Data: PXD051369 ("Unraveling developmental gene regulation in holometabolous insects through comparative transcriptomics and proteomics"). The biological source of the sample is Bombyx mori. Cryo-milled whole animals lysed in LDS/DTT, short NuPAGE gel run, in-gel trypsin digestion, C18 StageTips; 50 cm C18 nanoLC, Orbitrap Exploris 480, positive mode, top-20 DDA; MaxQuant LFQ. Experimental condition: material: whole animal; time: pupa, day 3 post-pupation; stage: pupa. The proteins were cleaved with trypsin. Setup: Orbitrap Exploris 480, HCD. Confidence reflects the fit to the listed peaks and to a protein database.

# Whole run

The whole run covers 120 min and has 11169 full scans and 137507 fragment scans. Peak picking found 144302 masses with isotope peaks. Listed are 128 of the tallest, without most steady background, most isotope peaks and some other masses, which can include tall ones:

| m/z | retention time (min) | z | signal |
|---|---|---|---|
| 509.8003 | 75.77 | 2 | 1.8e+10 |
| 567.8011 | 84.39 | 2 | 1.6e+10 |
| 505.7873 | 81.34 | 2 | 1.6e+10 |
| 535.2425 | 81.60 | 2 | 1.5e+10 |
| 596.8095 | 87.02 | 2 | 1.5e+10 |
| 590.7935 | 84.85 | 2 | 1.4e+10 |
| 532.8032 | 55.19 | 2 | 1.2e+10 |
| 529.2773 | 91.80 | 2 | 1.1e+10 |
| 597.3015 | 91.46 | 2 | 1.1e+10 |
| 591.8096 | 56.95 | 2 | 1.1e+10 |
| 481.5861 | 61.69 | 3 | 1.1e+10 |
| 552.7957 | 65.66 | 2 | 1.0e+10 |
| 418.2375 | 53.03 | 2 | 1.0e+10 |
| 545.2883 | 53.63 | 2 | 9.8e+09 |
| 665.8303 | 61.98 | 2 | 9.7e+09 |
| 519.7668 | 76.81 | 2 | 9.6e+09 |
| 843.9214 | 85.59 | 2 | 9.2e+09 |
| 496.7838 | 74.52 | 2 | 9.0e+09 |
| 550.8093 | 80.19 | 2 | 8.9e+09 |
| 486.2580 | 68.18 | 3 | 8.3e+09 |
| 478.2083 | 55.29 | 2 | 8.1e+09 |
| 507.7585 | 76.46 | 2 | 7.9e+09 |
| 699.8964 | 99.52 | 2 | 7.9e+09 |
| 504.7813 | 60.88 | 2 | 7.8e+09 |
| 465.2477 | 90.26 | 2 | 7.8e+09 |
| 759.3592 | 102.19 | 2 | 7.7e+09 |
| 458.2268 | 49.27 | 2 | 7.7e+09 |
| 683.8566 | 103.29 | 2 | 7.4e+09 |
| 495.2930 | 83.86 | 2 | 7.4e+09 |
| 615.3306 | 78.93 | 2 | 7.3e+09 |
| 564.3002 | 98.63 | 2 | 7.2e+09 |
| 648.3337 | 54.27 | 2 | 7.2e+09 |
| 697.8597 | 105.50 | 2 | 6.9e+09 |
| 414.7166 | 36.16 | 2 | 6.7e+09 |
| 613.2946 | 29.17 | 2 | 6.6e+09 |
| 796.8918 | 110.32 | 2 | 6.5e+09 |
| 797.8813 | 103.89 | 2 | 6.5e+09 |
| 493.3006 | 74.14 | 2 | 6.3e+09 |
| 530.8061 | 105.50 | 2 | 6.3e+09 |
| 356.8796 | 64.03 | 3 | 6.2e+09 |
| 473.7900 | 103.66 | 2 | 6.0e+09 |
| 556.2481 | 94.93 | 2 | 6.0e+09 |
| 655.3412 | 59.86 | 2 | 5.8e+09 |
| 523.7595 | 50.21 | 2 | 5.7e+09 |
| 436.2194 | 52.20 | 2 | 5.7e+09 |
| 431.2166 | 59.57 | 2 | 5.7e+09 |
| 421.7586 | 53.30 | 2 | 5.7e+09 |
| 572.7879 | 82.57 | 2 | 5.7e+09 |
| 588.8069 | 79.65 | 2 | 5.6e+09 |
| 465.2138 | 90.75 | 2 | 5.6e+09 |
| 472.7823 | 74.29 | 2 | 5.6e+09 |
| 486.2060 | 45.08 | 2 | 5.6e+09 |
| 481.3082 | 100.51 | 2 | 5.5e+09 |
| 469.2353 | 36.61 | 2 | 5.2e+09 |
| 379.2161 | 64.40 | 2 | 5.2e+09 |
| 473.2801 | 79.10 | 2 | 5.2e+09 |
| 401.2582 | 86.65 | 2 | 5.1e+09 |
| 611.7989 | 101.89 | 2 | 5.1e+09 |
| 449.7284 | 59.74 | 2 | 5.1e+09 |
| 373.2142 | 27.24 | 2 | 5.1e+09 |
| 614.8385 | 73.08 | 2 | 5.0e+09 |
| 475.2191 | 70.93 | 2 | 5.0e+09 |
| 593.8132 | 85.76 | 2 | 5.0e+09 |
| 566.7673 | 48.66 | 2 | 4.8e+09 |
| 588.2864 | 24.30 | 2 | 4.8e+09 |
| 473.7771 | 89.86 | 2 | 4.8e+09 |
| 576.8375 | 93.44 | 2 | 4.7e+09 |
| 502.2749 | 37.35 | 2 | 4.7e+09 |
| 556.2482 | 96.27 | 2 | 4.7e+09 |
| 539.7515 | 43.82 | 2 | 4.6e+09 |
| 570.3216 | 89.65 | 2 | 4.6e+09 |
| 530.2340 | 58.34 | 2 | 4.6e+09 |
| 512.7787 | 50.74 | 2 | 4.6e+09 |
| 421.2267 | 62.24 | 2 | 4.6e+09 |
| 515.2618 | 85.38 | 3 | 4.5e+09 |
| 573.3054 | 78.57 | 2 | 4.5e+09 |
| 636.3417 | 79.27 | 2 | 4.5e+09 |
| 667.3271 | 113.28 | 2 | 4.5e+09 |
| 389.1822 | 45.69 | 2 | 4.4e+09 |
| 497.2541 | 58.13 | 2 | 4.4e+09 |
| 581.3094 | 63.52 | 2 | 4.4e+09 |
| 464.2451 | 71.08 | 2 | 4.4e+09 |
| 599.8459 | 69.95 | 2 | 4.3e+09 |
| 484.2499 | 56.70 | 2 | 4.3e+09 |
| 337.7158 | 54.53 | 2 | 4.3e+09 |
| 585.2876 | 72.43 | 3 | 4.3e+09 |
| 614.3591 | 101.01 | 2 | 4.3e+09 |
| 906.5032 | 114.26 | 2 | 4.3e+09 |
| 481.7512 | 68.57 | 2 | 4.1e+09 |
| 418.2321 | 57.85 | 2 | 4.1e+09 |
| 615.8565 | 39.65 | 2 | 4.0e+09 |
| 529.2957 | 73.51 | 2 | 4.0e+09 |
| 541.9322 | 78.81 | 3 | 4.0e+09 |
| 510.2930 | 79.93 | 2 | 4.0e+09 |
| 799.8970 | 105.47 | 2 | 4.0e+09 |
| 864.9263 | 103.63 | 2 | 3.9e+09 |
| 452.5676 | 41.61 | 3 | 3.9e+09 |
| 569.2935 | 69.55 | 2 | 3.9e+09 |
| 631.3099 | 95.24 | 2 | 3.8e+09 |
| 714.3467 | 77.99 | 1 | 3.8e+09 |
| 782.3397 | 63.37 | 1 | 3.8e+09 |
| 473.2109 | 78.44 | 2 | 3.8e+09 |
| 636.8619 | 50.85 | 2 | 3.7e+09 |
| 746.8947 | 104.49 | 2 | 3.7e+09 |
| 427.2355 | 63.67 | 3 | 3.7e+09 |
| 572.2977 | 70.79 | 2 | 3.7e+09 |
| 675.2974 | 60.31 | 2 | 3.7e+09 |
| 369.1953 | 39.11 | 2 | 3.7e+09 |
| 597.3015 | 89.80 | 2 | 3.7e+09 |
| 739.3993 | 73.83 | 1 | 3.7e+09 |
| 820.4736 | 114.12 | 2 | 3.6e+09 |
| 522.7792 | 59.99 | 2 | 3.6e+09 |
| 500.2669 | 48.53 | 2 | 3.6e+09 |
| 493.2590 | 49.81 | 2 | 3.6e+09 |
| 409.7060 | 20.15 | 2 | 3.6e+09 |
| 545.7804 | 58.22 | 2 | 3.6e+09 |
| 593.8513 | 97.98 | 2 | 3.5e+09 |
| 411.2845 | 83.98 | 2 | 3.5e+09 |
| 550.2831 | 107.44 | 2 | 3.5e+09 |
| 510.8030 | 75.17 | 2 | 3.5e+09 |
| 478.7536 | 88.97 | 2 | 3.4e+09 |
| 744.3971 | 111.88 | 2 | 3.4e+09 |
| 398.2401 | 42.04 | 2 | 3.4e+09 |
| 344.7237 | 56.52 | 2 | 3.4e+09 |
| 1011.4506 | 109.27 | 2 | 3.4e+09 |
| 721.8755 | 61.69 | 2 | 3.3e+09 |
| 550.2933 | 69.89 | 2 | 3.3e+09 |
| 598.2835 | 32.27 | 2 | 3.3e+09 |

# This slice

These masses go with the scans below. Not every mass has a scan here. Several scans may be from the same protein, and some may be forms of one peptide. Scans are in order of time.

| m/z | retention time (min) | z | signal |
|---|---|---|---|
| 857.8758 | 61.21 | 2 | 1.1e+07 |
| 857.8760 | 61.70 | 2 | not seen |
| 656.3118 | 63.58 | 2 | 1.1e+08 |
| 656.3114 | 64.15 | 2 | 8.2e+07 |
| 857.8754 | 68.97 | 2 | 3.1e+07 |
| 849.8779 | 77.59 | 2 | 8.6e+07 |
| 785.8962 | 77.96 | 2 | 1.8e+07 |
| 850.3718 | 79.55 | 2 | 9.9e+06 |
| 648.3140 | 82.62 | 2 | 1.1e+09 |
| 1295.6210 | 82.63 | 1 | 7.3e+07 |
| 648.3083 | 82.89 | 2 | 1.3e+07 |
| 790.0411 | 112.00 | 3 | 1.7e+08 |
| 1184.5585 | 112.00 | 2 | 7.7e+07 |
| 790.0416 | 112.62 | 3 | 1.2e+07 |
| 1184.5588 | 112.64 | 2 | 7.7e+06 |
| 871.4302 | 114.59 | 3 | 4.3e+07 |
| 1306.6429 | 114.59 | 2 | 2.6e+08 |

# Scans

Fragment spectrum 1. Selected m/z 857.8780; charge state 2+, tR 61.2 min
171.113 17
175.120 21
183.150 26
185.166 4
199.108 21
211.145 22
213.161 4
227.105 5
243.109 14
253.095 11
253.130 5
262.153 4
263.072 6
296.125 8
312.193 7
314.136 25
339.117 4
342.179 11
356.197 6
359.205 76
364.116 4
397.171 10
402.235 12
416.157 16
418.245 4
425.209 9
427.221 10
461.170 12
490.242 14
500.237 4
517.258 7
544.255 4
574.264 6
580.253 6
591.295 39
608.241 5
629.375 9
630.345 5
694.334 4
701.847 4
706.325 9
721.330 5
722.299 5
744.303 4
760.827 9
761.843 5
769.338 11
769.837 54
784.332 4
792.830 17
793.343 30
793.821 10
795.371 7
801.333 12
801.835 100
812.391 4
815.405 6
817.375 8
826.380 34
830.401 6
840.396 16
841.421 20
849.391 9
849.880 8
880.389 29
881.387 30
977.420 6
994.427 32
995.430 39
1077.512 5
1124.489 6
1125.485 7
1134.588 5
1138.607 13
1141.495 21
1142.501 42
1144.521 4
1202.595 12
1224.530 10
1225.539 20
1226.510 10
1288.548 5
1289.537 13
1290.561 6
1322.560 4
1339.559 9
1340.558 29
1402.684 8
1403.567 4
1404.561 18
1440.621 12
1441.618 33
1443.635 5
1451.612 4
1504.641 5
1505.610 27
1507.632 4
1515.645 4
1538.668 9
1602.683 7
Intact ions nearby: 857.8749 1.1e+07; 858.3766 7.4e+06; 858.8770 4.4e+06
Assigned peaks:
mz,ion
359.205,y3
591.295,y5
995.430,y9 iso1
994.427,y9
881.387,y8 iso1
793.343,y7
880.389,y8
183.150,a2
314.136,int PTD
211.145,b2
175.120,y1
1141.495,y10
792.830,y14-NH3^2+
490.242,y4
461.170,int PTDM(ox)
801.333,y14^2+
1440.621,y13-CH4SO
342.179,y3-NH3
769.338,y14-CH4SO^2+
427.221,b4
1224.530,y11-CH4SO
397.171,y7^2+
1339.559,y12-CH4SO
706.325,y6
296.125,int PTD-H2O
312.193,b3
1125.485,y10-NH3 iso1
574.264,b5
1124.489,y10-NH3
721.330,b6
608.241,int PTDM(ox)F
1288.548,y11
262.153,y2
744.303,y13-NH3^2+
1403.567,y12
364.116,int TDM(ox)
Matches:
- IPTDM(ox)FNSSDTMPSR [99%]

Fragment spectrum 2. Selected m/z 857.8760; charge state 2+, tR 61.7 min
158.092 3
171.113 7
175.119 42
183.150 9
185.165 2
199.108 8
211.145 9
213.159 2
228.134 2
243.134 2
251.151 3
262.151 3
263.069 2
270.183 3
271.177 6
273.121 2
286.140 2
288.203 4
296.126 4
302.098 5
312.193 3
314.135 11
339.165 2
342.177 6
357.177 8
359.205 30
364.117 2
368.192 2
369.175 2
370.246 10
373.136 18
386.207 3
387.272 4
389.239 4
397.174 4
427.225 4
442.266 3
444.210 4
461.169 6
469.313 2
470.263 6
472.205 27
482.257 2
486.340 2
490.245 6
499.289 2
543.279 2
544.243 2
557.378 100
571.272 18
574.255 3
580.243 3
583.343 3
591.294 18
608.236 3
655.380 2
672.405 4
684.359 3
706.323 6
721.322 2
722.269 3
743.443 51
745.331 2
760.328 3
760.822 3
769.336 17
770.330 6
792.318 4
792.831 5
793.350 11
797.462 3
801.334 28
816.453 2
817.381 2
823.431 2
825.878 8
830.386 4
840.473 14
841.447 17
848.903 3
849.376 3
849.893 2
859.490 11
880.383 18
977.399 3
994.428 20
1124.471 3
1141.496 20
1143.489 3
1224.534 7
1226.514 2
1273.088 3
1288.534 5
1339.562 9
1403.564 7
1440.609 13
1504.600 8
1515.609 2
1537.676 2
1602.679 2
The same precursor as scan 1. Recurring here: scan 1's y6, y7, y8, y9, y10, y11, y12 and y14^2+.
Assigned peaks:
mz,ion
175.119,y1
359.205,y3
801.334,y14^2+
994.428,y9
1141.496,y10
880.383,y8
591.294,y5
769.336,y14-CH4SO^2+
1440.609,y13-CH4SO
314.135,int PTD
793.350,y7
183.150,a2
1339.562,y12-CH4SO
211.145,b2
825.878,p-CH4SO^2+
1504.600,y13
1224.534,y11-CH4SO
1403.564,y12
706.323,y6
342.177,y3-NH3
490.245,y4
461.169,int PTDM(ox)
1288.534,y11
296.126,int PTD-H2O
312.193,b3
977.399,y9-NH3
158.092,y1-NH3
262.151,y2
608.236,int PTDM(ox)F
574.255,b5
721.322,b6
364.117,int TDM(ox)
Matches:
- IPTDM(ox)FNSSDTMPSR [99%]

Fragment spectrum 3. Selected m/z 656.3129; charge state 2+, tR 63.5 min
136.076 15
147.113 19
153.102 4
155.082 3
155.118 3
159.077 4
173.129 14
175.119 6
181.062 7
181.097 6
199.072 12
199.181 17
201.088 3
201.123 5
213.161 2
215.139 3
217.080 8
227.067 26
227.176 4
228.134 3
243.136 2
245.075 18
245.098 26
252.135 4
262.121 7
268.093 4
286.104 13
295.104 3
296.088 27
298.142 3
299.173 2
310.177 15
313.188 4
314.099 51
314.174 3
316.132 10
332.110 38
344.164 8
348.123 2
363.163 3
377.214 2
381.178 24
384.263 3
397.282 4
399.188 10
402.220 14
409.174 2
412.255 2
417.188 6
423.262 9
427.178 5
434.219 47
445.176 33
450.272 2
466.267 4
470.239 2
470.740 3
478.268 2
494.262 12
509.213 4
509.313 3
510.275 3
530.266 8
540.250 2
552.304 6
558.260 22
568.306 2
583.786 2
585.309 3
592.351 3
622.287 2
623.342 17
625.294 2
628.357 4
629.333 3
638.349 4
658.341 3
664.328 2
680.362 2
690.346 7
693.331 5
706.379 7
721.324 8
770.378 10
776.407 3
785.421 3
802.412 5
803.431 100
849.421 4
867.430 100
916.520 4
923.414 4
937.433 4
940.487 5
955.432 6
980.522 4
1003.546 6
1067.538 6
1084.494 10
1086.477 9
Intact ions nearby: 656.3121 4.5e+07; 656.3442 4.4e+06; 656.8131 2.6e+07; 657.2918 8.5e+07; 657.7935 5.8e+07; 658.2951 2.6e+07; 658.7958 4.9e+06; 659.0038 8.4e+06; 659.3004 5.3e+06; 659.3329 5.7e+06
Assigned peaks:
mz,ion
803.431,y7-CH4SO
867.430,y7
314.099,b3-H2O
434.219,y7^2+
332.110,b3
445.176,int PM(ox)AE
227.067,b2-H2O
558.260,int PM(ox)AEI
147.113,y1
245.075,b2
623.342,y5
310.177,y2
136.076,immonium Y
402.220,y7-CH4SO^2+
770.378,y6
316.132,int PM(ox)A
423.262,y3
217.080,a2
721.324,int PM(ox)AEIY
706.379,y6-CH4SO
552.304,y4
1003.546,y9-CH4SO
1067.538,y9
980.522,y8
849.421,y7-H2O
916.520,y8-CH4SO
314.174,int AEI
348.123,int M(ox)AE
Matches:
- EDSLPM(ox)AEIYK [99%]

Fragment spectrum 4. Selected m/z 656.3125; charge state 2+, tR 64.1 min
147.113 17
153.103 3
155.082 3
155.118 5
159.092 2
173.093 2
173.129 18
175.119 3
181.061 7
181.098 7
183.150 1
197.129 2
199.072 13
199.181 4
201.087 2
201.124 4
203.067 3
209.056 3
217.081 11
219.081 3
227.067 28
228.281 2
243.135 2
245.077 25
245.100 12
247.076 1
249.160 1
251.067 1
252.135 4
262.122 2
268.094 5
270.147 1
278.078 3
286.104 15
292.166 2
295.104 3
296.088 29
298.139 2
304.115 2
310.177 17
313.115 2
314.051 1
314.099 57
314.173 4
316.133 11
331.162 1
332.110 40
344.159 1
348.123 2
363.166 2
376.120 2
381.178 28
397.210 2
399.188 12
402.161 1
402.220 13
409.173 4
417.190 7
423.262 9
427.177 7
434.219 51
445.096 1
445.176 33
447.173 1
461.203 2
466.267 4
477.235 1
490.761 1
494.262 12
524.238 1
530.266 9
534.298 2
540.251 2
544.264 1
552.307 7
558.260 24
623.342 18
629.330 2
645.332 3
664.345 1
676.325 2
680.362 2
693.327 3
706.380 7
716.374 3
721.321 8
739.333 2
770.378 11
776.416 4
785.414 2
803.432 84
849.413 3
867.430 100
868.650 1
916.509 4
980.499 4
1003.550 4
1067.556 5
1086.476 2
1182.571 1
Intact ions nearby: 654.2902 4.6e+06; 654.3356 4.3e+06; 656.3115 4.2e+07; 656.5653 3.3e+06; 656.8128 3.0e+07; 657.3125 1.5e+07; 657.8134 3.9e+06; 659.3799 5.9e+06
The same precursor as scan 3. Recurring here: that scan's y2, y3, y4, y5, y6, y7, y7^2+ and y9.
Assigned peaks:
mz,ion
867.430,y7
803.432,y7-CH4SO
314.099,b3-H2O
434.219,y7^2+
332.110,b3
445.176,int PM(ox)AE
227.067,b2-H2O
245.077,b2
558.260,int PM(ox)AEI
173.129,int SL-CO
623.342,y5
310.177,y2
147.113,y1
402.220,y7-CH4SO^2+
770.378,y6
316.133,int PM(ox)A
217.081,a2
423.262,y3
721.321,int PM(ox)AEIY
706.380,y6-CH4SO
552.307,y4
1067.556,y9
1003.550,y9-CH4SO
201.124,int SL
314.173,int AEI
219.081,int M(ox)A
849.413,y7-H2O
203.067,int DS
348.123,int M(ox)AE
201.087,int AE
243.135,int EI
292.166,y2-H2O
534.298,y4-H2O
304.115,a3
173.093,int AE-CO
477.235,int AEIY
1182.571,y10
524.238,b5-H2O
490.761,y8^2+
Matches:
- EDSLPM(ox)AEIYK [99%]

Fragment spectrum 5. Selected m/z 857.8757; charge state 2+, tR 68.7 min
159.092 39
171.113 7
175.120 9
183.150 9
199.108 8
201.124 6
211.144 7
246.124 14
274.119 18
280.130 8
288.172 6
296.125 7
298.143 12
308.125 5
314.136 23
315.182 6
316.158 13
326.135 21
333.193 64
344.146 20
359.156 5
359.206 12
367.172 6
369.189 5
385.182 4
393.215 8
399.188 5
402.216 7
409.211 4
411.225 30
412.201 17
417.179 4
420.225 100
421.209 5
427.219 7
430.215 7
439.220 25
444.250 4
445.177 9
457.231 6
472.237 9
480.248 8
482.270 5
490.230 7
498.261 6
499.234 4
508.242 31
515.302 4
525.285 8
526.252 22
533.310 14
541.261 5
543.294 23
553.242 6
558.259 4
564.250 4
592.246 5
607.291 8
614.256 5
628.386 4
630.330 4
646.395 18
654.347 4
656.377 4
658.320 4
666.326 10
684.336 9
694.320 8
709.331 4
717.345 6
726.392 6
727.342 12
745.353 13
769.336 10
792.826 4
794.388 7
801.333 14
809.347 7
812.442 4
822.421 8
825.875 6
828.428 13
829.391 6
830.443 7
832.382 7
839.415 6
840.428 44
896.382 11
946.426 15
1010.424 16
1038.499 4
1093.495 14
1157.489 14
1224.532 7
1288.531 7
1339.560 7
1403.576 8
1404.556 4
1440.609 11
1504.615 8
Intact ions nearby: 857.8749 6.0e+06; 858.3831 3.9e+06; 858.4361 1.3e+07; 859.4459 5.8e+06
The same precursor as scan 2, but 7 min later. A modification may sit on another residue here, which would move the fragments between the two sites. The peaks in common include scan 2's b2, y1, y3, y11, y12, y13 and y14^2+.
Assigned peaks:
mz,ion
1010.424,y9
946.426,y9-CH4SO
1157.489,y10
1093.495,y10-CH4SO
801.333,y14^2+
745.353,y7-CH4SO
359.206,y3
1440.609,y13-CH4SO
896.382,y8
769.336,y14-CH4SO^2+
175.120,y1
183.150,a2
1504.615,y13
607.291,y5
1403.576,y12
832.382,y8-CH4SO
1339.560,y12-CH4SO
211.144,b2
1288.531,y11
427.219,b4
1224.532,y11-CH4SO
809.347,y7
825.875,p-CH4SO^2+
792.826,y14-NH3^2+
658.320,y6-CH4SO
558.259,b5
409.211,b4-H2O
Matches:
- IPTDMFNSSDTM(ox)PSR [90%]

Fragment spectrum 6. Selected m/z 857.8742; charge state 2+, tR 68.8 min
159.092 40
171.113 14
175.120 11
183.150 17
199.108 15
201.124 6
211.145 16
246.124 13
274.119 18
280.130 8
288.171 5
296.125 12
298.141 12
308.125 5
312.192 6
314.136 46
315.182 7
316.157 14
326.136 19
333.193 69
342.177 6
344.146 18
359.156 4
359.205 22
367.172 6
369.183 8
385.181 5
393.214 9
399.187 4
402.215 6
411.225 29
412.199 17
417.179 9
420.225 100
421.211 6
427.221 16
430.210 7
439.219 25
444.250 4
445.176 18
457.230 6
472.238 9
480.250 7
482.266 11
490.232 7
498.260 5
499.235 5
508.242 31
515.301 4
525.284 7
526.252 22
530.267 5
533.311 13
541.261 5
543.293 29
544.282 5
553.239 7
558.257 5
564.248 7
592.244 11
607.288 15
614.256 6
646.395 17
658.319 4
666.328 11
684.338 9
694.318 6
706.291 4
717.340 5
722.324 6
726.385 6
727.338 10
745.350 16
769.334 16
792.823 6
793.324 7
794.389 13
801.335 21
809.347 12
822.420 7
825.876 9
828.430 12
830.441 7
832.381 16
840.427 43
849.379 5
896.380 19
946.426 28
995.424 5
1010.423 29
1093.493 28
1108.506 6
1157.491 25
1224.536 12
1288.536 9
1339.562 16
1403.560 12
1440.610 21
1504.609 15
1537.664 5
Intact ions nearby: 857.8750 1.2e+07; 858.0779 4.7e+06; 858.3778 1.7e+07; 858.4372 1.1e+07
Same precursor as scan 5 and at about the same time. Recurring here: scan 5's y7, y8, y9, y10, y11, y12, y13 and y14^2+.
Assigned peaks:
mz,ion
543.293,y5-CH4SO
1010.423,y9
1093.493,y10-CH4SO
946.426,y9-CH4SO
1157.491,y10
359.205,y3
801.335,y14^2+
1440.610,y13-CH4SO
896.380,y8
183.150,a2
769.334,y14-CH4SO^2+
211.145,b2
745.350,y7-CH4SO
832.381,y8-CH4SO
1339.562,y12-CH4SO
427.221,b4
607.288,y5
1504.609,y13
1224.536,y11-CH4SO
1403.560,y12
809.347,y7
175.120,y1
1288.536,y11
825.876,p-CH4SO^2+
793.324,y14-NH3^2+ iso1
792.823,y14-NH3^2+
342.177,y3-NH3
312.192,b3
558.257,b5
530.267,a5
1537.664,y14-CH4SO
658.319,y6-CH4SO
Matches:
- IPTDMFNSSDTM(ox)PSR [99%]

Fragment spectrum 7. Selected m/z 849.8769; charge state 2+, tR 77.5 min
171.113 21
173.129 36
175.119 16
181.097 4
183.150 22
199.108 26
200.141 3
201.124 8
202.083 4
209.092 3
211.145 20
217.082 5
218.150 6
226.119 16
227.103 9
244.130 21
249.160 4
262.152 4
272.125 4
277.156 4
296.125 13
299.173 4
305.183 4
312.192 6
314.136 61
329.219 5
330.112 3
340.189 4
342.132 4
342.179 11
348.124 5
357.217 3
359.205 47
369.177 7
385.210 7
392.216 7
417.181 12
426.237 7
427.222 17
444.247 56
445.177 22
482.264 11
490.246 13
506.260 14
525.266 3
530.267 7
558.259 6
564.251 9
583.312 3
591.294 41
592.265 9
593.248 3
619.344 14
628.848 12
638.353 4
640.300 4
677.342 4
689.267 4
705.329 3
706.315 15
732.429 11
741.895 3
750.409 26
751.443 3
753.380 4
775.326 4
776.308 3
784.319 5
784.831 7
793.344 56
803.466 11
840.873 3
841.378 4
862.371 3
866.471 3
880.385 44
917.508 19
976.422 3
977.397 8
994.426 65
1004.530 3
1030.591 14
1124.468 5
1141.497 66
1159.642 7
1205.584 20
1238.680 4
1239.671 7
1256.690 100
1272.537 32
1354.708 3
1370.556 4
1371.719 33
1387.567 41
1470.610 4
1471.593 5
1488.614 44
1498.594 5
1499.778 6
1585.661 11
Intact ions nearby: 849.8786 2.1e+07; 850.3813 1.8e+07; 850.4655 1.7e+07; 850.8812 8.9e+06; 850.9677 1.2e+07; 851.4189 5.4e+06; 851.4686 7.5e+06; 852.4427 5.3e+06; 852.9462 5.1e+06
Compared with scan 6, the neutral mass is about 15.99 Da lighter. Shared peaks include that scan's b2, b3, b4, b5, y1 and y3. Shifted by that mass: that scan's y5 to 591.294, y8 to 880.385, y9 to 994.426, y10 to 1141.497, y11 to 1272.537.
Assigned peaks:
mz,ion
1141.497,y10
994.426,y9
314.136,int PTD
359.205,y3
1488.614,y13
880.385,y8
591.294,y5
1387.567,y12
1272.537,y11
199.108,int PT
445.177,int PTDM
183.150,a2
171.113,int PT-CO
211.145,b2
427.222,b4
175.119,y1
706.315,y6
296.125,int PTD-H2O
490.246,y4
417.181,int TMPS
342.179,y3-NH3
1585.661,y14
977.397,y9-NH3
784.831,y14-NH3^2+
530.267,a5
312.192,b3
558.259,b5
1471.593,y13-NH3
1124.468,y10-NH3
348.124,int TDM
217.082,int TD
841.378,p-H2O^2+ iso1
202.083,int NS
1470.610,y13-H2O
262.152,y2
181.097,int PT-H2O
330.112,int TDM-H2O
840.873,p-H2O^2+
862.371,y8-H2O
705.329,b6
Matches:
- IPTDMFNSSDTMPSR [99%]
Likely interfering peptide: SIKDPELNALLNSSAK/2 at m/z 850.47, with b2 201.124, y2 218.150, y3 305.183, b3 329.219, y4 392.216, b4 444.247, y5 506.260, y6 619.344, y7 732.429, y8 803.466, y9 917.508, y10 1030.591, y11 1159.642, y12 1256.690, y13 1371.719

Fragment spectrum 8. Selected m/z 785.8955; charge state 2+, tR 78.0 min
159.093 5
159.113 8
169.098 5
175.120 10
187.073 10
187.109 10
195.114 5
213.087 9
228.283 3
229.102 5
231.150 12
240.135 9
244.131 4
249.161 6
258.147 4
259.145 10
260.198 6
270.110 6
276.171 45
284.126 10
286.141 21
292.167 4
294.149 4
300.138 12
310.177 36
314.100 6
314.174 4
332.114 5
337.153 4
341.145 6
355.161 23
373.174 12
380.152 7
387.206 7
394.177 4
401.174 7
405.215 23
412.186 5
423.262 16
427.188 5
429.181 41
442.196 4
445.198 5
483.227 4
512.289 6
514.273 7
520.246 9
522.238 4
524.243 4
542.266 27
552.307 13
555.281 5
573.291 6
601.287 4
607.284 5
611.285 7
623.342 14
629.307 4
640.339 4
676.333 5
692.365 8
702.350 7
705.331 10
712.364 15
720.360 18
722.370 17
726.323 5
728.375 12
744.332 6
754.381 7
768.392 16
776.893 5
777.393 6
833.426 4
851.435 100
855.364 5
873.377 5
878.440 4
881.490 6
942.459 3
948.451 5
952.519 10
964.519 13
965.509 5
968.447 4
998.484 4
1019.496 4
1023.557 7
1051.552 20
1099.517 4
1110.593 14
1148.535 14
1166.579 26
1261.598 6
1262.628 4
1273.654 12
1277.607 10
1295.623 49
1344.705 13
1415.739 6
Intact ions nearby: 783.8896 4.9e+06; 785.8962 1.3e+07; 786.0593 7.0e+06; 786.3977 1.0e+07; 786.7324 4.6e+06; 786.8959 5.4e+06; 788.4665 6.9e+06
Compared with scan 3, this peptide measures about 259.17 Da heavier. Recurring here: scan 3's y2, y3, y4 and y5.
Assigned peaks:
mz,ion
851.435,y7
1295.623,y11
276.171,b2
429.181,int PMAE
310.177,y2
542.266,int PMAEI
1166.579,y10
355.161,int KED-H2O
405.215,b3
1051.552,y9
720.360,b6
423.262,y3
712.364,y12^2+
1148.535,b10
623.342,y5
552.307,y4
964.519,y8
373.174,int KED
300.138,int PMA
259.145,b2-NH3
705.331,int PMAEIY
1277.607,y11-H2O
520.246,b4
240.135,int KE-H2O
692.365,a6
702.350,b6-H2O
754.381,y6
387.206,b3-H2O
777.393,p-H2O^2+ iso1
229.102,int PM
776.893,p-H2O^2+
948.451,b8
314.174,int AEI
258.147,int KE
1019.496,b9
833.426,y7-H2O
292.167,y2-H2O
Matches:
- FKEDSLPMAEIYK [99%]

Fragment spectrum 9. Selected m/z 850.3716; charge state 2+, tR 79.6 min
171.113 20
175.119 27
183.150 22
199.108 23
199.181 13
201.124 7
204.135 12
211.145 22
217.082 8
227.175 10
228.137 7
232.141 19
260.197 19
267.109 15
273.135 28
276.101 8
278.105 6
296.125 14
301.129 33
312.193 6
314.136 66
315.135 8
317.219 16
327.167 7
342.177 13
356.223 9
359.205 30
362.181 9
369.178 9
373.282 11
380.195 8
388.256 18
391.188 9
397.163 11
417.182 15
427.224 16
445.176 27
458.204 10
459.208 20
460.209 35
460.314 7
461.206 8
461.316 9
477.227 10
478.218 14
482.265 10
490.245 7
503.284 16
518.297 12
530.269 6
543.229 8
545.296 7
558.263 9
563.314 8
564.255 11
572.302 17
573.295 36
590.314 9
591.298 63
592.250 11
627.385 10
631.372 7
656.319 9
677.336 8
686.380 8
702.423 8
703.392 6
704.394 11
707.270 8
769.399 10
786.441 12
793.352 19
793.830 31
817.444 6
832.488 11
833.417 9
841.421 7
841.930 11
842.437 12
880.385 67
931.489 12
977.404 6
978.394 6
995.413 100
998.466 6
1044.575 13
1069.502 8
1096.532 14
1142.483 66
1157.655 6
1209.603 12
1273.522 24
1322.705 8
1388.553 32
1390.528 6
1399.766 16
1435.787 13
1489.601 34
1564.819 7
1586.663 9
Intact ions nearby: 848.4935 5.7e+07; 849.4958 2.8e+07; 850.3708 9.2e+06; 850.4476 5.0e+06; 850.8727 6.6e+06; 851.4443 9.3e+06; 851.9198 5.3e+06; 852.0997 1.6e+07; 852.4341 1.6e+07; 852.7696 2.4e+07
Compared with scan 7, the neutral mass is about 0.99 Da heavier. Shared peaks include that scan's b3, b4, b5, y1, y3, y4, y5 and y8. Moved by the same mass: scan 7's y9 to 995.413, y10 to 1142.483, y11 to 1273.522, y12 to 1388.553, y13 to 1489.601.
Assigned peaks:
mz,ion
995.413,y9
880.385,y8
1142.483,y10
314.136,int PTD
591.298,y5
1489.601,y13
1388.553,y12
793.830,y14^2+
359.205,y3
175.119,y1
445.176,int PTDM
1273.522,y11
183.150,a2
211.145,b2
793.352,y7
427.224,b4
417.182,int TMPS
296.125,int PTD-H2O
342.177,y3-NH3
592.250,int PTDMF
1586.663,y14
558.263,b5
707.270,int PTDMFN(deam)
490.245,y4
530.269,a5
978.394,y9-NH3
312.193,b3
977.404,b9-NH3
Matches:
- IPTDMFN(deam)SSDTMPSR [99%]

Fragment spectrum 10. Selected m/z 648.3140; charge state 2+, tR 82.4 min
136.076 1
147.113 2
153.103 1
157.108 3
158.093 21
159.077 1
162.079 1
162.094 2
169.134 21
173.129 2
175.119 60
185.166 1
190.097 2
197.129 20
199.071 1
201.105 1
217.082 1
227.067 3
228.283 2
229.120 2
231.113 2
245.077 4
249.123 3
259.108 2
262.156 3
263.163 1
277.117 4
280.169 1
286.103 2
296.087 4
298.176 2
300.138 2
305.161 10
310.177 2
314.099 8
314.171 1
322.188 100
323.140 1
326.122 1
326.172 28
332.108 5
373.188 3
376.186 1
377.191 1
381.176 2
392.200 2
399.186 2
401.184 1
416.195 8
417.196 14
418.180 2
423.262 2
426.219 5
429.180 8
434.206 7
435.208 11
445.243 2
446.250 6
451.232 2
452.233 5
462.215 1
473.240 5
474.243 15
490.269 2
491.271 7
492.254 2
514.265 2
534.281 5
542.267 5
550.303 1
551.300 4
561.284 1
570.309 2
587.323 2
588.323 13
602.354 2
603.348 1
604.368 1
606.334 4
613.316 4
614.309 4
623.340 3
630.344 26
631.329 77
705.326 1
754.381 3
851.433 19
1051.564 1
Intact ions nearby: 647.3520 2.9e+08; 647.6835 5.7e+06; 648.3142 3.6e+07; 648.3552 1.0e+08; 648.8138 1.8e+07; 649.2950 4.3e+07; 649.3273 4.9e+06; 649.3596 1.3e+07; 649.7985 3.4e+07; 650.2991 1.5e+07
Against scan 4, the neutral mass is about 16.00 Da lighter. The peaks in common include scan 4's b2, b3, y1, y2, y3 and y5. Moved by the same mass, divided by the ion's charge: scan 4's y6 to 754.381, y7 to 851.433, y7^2+ to 426.219.
Assigned peaks:
mz,ion
851.433,y7
474.243,y8-NH3^2+
314.099,b3-H2O
332.108,b3
426.219,y7^2+
245.077,b2
227.067,b2-H2O
754.381,y6
623.340,y5
310.177,y2
147.113,y1
423.262,y3
217.082,a2
136.076,immonium Y
Matches:
- EDSLPMAEIYK [90%]

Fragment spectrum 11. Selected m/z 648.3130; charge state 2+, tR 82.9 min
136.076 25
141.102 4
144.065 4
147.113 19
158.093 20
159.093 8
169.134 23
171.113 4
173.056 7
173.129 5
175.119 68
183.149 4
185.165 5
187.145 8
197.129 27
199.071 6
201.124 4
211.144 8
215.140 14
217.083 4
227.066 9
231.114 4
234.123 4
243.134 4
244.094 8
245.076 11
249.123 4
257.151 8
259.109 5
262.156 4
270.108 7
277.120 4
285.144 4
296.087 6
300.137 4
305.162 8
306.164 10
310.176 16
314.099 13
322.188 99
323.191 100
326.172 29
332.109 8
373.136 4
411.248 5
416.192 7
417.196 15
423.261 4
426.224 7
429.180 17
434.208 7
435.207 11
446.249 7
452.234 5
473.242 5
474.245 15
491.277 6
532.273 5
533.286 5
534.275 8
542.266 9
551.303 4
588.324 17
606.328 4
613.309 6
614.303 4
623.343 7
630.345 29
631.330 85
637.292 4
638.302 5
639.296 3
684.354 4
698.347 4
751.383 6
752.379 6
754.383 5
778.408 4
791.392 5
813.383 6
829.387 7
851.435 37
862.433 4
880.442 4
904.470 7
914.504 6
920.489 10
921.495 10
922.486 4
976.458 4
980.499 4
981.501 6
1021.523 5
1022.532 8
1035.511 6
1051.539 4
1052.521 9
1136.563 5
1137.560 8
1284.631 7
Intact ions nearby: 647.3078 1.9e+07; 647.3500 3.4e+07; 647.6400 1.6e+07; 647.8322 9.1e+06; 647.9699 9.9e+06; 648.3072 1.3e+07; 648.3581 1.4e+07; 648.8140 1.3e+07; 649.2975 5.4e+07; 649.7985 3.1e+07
Same precursor as scan 10. The peaks in common include scan 10's b3, y1, y2, y3, y5, y6, y7 and y7^2+.
Assigned peaks:
mz,ion
851.435,y7
136.076,immonium Y
147.113,y1
310.176,y2
474.245,y8-NH3^2+
314.099,b3-H2O
245.076,b2
227.066,b2-H2O
332.109,b3
426.224,y7^2+
623.343,y5
754.383,y6
217.083,a2
423.261,y3
Matches:
- EDSLPMAEIYK [99%]

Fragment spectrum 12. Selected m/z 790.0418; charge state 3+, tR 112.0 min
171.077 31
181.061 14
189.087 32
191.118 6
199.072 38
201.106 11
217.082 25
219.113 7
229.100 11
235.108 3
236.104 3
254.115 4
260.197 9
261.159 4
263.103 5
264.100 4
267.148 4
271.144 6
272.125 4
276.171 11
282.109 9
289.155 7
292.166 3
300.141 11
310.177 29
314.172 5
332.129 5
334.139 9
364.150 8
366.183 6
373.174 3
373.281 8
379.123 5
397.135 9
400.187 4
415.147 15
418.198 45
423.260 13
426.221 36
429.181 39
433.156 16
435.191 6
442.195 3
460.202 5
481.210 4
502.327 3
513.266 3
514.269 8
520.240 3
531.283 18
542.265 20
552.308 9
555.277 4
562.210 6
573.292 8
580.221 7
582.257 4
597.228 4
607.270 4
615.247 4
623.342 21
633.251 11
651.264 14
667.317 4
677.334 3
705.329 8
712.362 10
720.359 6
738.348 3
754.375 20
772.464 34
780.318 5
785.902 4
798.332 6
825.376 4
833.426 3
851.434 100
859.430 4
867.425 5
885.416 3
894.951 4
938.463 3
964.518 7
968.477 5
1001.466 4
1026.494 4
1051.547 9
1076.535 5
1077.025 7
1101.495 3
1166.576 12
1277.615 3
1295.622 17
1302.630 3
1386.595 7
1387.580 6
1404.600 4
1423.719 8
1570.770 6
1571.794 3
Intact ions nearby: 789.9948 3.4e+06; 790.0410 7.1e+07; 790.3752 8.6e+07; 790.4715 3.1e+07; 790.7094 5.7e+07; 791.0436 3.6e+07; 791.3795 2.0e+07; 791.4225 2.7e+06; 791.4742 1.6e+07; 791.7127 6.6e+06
Against scan 8, the neutral mass is about 797.33 Da heavier. Shared peaks include scan 8's y5, y6, y7, y8, y9, y10, y11 and y12^2+.
Assigned peaks:
mz,ion
851.434,y7
429.181,int PMAE
199.072,b2-H2O
426.221,y7^2+
189.087,a2
310.177,y2
217.082,b2
623.342,y5
542.265,int PMAEI
754.375,y6
1295.622,y11
433.156,b4
415.147,b4-H2O
651.264,b6
423.260,y3
1166.576,y10
201.106,int PM-CO
276.171,int FK
633.251,b6-H2O
229.100,int PM
712.362,y12^2+
552.308,y4
1051.547,y9
334.139,int DFA
1423.719,y12
364.150,int TDF
705.329,int PMAEIY
219.113,int FA
1386.595,b12-H2O
580.221,b5
964.518,y8
366.183,int FAF
1570.770,y13
435.191,int TDFA
798.332,b7
562.210,b5-H2O
191.118,int FA-CO
1387.580,b12-NH3
968.477,y16^2+
460.202,int KEDS
314.172,int AEI
332.129,int MAE
263.103,int DF
780.318,b7-H2O
1404.600,b12
859.430,y14^2+
894.951,y15^2+
481.210,int DFAF
785.902,y13^2+
520.240,int FKED
292.166,y2-H2O
1277.615,y11-H2O
373.174,int KED
235.108,int DF-CO
833.426,y7-H2O
Matches:
- (ac)-SSTDFAFFKEDSLPMAEIYK [90%]

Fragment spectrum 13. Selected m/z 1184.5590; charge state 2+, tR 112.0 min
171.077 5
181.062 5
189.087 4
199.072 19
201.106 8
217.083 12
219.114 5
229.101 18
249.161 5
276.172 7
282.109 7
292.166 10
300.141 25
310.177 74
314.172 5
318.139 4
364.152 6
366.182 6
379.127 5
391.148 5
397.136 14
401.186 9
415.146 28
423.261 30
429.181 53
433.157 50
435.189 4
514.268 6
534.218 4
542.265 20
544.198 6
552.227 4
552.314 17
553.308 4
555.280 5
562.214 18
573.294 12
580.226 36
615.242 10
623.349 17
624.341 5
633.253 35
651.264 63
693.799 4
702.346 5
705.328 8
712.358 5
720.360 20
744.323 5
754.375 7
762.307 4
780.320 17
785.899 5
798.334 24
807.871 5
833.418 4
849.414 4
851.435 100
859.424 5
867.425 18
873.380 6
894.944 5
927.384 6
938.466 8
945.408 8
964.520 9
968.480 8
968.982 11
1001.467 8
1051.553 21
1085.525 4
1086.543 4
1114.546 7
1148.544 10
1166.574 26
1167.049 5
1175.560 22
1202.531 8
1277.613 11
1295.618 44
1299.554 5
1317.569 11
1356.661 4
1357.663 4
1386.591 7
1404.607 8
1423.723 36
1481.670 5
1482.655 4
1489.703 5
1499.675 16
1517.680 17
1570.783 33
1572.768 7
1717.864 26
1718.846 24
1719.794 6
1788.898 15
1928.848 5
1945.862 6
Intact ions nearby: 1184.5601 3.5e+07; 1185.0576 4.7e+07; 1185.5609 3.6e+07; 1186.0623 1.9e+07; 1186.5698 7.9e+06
The same neutral mass as scan 12, in a different charge state and at about the same time. Recurring here: that scan's y11, y12, y12^2+, y13, y13^2+, y14^2+, y15^2+ and y16^2+.
Assigned peaks:
mz,ion
851.435,y7
310.177,y2
651.264,b6
429.181,int PMAE
433.157,b4
1295.618,y11
1423.723,y12
580.226,b5
633.253,b6-H2O
1570.783,y13
423.261,y3
415.146,b4-H2O
1166.574,y10
1717.864,y14
300.141,int PMA
798.334,b7
1175.560,p-H2O^2+
1051.553,y9
542.265,int PMAEI
199.072,b2-H2O
562.214,b5-H2O
229.101,int PM
1517.680,b13
623.349,y5
780.320,b7-H2O
1499.675,b13-H2O
1788.898,y15
217.083,b2
1317.569,b11
1277.613,y11-H2O
968.982,y16^2+ iso1
292.166,y2-H2O
964.520,y8
705.328,int PMAEIY
1202.531,b10
201.106,int PM-CO
1404.607,b12
968.480,y16^2+
945.408,b8
754.375,y6
276.172,int FK
1386.591,b12-H2O
927.384,b8-H2O
366.182,int FAF
873.380,b15^2+
1945.862,b17
364.152,int TDF
712.358,y12^2+
1299.554,b11-H2O
894.944,y15^2+
314.172,int AEI
859.424,y14^2+
219.114,int FA
807.871,b14^2+
1928.848,b17-NH3
785.899,y13^2+
693.799,b12-H2O^2+
189.087,a2
833.418,y7-H2O
435.189,int TDFA
Matches:
- (ac)-SSTDFAFFKEDSLPMAEIYK [85%]

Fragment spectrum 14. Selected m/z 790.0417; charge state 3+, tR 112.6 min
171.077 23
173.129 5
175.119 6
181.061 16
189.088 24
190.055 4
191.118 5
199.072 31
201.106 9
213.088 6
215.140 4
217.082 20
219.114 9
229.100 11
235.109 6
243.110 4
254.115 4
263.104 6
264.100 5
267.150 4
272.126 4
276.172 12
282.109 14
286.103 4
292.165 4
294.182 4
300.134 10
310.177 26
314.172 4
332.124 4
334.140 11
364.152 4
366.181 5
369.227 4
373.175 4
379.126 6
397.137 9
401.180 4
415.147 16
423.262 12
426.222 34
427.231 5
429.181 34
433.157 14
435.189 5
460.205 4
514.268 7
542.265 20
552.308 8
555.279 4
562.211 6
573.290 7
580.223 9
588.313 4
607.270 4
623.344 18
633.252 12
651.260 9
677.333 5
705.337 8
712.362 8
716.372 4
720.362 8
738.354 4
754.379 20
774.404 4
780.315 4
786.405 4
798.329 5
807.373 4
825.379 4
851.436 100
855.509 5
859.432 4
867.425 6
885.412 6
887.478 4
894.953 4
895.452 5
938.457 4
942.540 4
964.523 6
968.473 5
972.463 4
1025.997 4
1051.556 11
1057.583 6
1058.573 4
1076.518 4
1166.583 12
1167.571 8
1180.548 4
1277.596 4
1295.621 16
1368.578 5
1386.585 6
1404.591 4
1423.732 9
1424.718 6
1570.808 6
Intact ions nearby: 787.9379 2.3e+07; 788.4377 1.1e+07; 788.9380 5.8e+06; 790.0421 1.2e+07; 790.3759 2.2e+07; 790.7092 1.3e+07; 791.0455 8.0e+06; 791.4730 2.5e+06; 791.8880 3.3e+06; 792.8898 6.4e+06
Same neutral mass as scan 13, at another charge. Recurring here: scan 13's y10, y11, y12, y12^2+, y13, y14^2+, y15^2+ and y16^2+.
Assigned peaks:
mz,ion
851.436,y7
429.181,int PMAE
426.222,y7^2+
199.072,b2-H2O
310.177,y2
189.088,a2
542.265,int PMAEI
754.379,y6
217.082,b2
623.344,y5
415.147,b4-H2O
1295.621,y11
433.157,b4
1166.583,y10
276.172,int FK
633.252,b6-H2O
423.262,y3
229.100,int PM
1051.556,y9
334.140,int DFA
651.260,b6
1423.732,y12
580.223,b5
201.106,int PM-CO
219.114,int FA
552.308,y4
712.362,y12^2+
964.523,y8
562.211,b5-H2O
1570.808,y13
1386.585,b12-H2O
263.104,int DF
235.109,int DF-CO
968.473,y16^2+
191.118,int FA-CO
435.189,int TDFA
366.181,int FAF
798.329,b7
895.452,y15^2+ iso1
780.315,b7-H2O
364.152,int TDF
373.175,int KED
314.172,int AEI
460.205,int KEDS
292.165,y2-H2O
859.432,y14^2+
1404.591,b12
1277.596,y11-H2O
894.953,y15^2+
1025.997,y17^2+
1076.518,y18^2+
Matches:
- (ac)-SSTDFAFFKEDSLPMAEIYK [85%]

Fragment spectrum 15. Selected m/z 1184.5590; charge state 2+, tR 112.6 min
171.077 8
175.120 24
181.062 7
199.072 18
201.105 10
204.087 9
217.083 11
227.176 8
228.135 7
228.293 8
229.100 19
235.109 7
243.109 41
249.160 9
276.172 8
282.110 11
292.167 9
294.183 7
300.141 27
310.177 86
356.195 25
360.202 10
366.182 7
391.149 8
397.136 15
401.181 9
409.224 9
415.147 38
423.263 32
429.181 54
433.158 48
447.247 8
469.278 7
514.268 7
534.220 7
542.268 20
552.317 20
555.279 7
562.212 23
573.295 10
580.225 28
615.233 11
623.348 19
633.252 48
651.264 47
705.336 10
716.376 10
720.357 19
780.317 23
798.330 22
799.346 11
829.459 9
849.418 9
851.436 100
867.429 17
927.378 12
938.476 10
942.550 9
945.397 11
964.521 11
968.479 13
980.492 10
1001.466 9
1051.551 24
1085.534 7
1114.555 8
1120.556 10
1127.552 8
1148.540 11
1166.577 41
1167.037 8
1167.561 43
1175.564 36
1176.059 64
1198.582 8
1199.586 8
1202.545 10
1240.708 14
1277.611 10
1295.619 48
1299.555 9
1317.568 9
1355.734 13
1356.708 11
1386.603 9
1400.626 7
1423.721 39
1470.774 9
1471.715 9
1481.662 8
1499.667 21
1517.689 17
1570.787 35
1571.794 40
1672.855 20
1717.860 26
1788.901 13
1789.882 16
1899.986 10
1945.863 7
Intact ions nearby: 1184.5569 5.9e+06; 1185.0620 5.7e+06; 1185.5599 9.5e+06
Same precursor as scan 13. Recurring here: that scan's y9, y10, y11, y12, y13, y14, y15 and y16^2+.
Assigned peaks:
mz,ion
851.436,y7
310.177,y2
1176.059,p-NH3^2+
429.181,int PMAE
633.252,b6-H2O
1295.619,y11
433.158,b4
651.264,b6
1166.577,y10
1571.794,y13 iso1
1423.721,y12
415.147,b4-H2O
1175.564,p-H2O^2+
1570.787,y13
423.263,y3
580.225,b5
300.141,int PMA
1717.860,y14
1051.551,y9
780.317,b7-H2O
562.212,b5-H2O
798.330,b7
1499.667,b13-H2O
542.268,int PMAEI
229.100,int PM
623.348,y5
199.072,b2-H2O
1517.689,b13
1788.901,y15
968.479,y16^2+
964.521,y8
945.397,b8
217.083,b2
1277.611,y11-H2O
1202.545,b10
201.105,int PM-CO
1386.603,b12-H2O
1317.568,b11
292.167,y2-H2O
1299.555,b11-H2O
276.172,int FK
366.182,int FAF
1945.863,b17
Matches:
- (ac)-SSTDFAFFKEDSLPMAEIYK [85%]

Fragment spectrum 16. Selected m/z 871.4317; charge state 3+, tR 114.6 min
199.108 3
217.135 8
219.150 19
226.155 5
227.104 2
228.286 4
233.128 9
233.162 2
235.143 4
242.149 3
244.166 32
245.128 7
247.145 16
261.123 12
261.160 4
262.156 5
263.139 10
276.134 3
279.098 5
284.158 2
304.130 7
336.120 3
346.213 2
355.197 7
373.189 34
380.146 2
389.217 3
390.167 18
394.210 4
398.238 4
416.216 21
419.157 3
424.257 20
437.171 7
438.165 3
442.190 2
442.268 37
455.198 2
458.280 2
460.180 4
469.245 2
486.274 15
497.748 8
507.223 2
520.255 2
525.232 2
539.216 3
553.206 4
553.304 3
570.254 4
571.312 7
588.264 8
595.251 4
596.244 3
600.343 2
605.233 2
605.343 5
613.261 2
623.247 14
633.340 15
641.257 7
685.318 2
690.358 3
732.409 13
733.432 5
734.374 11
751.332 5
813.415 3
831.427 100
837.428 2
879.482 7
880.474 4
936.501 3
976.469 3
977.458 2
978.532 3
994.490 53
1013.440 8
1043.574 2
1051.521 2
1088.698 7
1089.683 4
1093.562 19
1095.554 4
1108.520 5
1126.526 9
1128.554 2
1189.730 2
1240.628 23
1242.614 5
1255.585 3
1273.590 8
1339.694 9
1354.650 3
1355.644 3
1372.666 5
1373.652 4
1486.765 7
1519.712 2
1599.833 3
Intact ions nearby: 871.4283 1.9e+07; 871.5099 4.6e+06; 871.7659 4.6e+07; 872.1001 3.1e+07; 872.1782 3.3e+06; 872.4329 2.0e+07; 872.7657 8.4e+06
Assigned peaks:
mz,ion
831.427,y7
994.490,y8
442.268,y4
373.189,int PFQ
244.166,y2
1240.628,y10
416.216,y7^2+
424.257,y4-H2O
219.150,int FV-CO
1093.562,y9
390.167,int PYE
247.145,int FV
633.340,int PFQLF
486.274,int PFQL
623.247,b6-H2O
732.409,int PFQLFV
261.123,int YP
734.374,y6
263.139,int VY
233.128,int YP-CO
1339.694,y11
1126.526,b10
1013.440,b9
497.748,y8^2+
217.135,int FP-CO
588.264,int PYEPT
1273.590,b11
571.312,y5
641.257,b6
245.128,int FP
437.171,b4
304.130,b3-H2O
1486.765,y12
279.098,int YD
226.155,y2-H2O
1108.520,b10-H2O
1372.666,b12
235.143,int VY-CO
261.160,int LF
1255.585,b11-H2O
813.415,y7-H2O
336.120,int YDG
389.217,int FQL
553.304,y5-H2O
276.134,int FQ
1355.644,b12-NH3
199.108,int PT
1354.650,b12-H2O
242.149,int QL
419.157,b4-H2O
613.261,a6
977.458,y8-NH3
380.146,int TYD
227.104,int EP
346.213,int VFV
520.255,int FPFQ
685.318,int PYEPTP
Matches:
- GTYDGFPFQLFVFVYPYEPTPK [99%]

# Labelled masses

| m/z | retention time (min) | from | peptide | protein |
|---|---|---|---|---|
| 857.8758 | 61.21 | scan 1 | IPTDM(ox)FNSSDTMPSR | Arylphorin (G9I6Y1) |
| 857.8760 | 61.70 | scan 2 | IPTDM(ox)FNSSDTMPSR | Arylphorin (G9I6Y1) |
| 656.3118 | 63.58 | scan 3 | EDSLPM(ox)AEIYK | Arylphorin (G9I6Y1) |
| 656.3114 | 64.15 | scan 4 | EDSLPM(ox)AEIYK | Arylphorin (G9I6Y1) |
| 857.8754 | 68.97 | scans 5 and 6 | IPTDMFNSSDTM(ox)PSR | Arylphorin (G9I6Y1) |
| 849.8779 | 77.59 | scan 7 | IPTDMFNSSDTMPSR | Arylphorin (G9I6Y1) |
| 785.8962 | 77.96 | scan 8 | FKEDSLPMAEIYK | Arylphorin (G9I6Y1) |
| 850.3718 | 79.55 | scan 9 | IPTDMFN(deam)SSDTMPSR | Arylphorin (G9I6Y1) |
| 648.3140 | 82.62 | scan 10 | EDSLPMAEIYK | Arylphorin (G9I6Y1) |
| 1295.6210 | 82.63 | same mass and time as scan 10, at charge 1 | EDSLPMAEIYK | Arylphorin (G9I6Y1) |
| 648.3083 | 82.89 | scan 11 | EDSLPMAEIYK | Arylphorin (G9I6Y1) |
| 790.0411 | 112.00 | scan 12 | (ac)-SSTDFAFFKEDSLPMAEIYK | Arylphorin (G9I6Y1) |
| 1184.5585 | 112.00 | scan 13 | (ac)-SSTDFAFFKEDSLPMAEIYK | Arylphorin (G9I6Y1) |
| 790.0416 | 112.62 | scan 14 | (ac)-SSTDFAFFKEDSLPMAEIYK | Arylphorin (G9I6Y1) |
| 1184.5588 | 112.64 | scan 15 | (ac)-SSTDFAFFKEDSLPMAEIYK | Arylphorin (G9I6Y1) |
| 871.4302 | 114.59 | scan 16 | GTYDGFPFQLFVFVYPYEPTPK | Arylphorin (G9I6Y1) |
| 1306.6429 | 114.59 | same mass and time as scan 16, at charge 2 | GTYDGFPFQLFVFVYPYEPTPK | Arylphorin (G9I6Y1) |

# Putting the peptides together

- Scans 1, 2, 3, 4, 5, 6, 7, 8, 9, 10, 11, 12, 13, 14, 15 and 16: 5 peptides of Arylphorin (100862800, G9I6Y1). These scans cover residues 566-585, 592-606 and 612-633 of its 696 residues.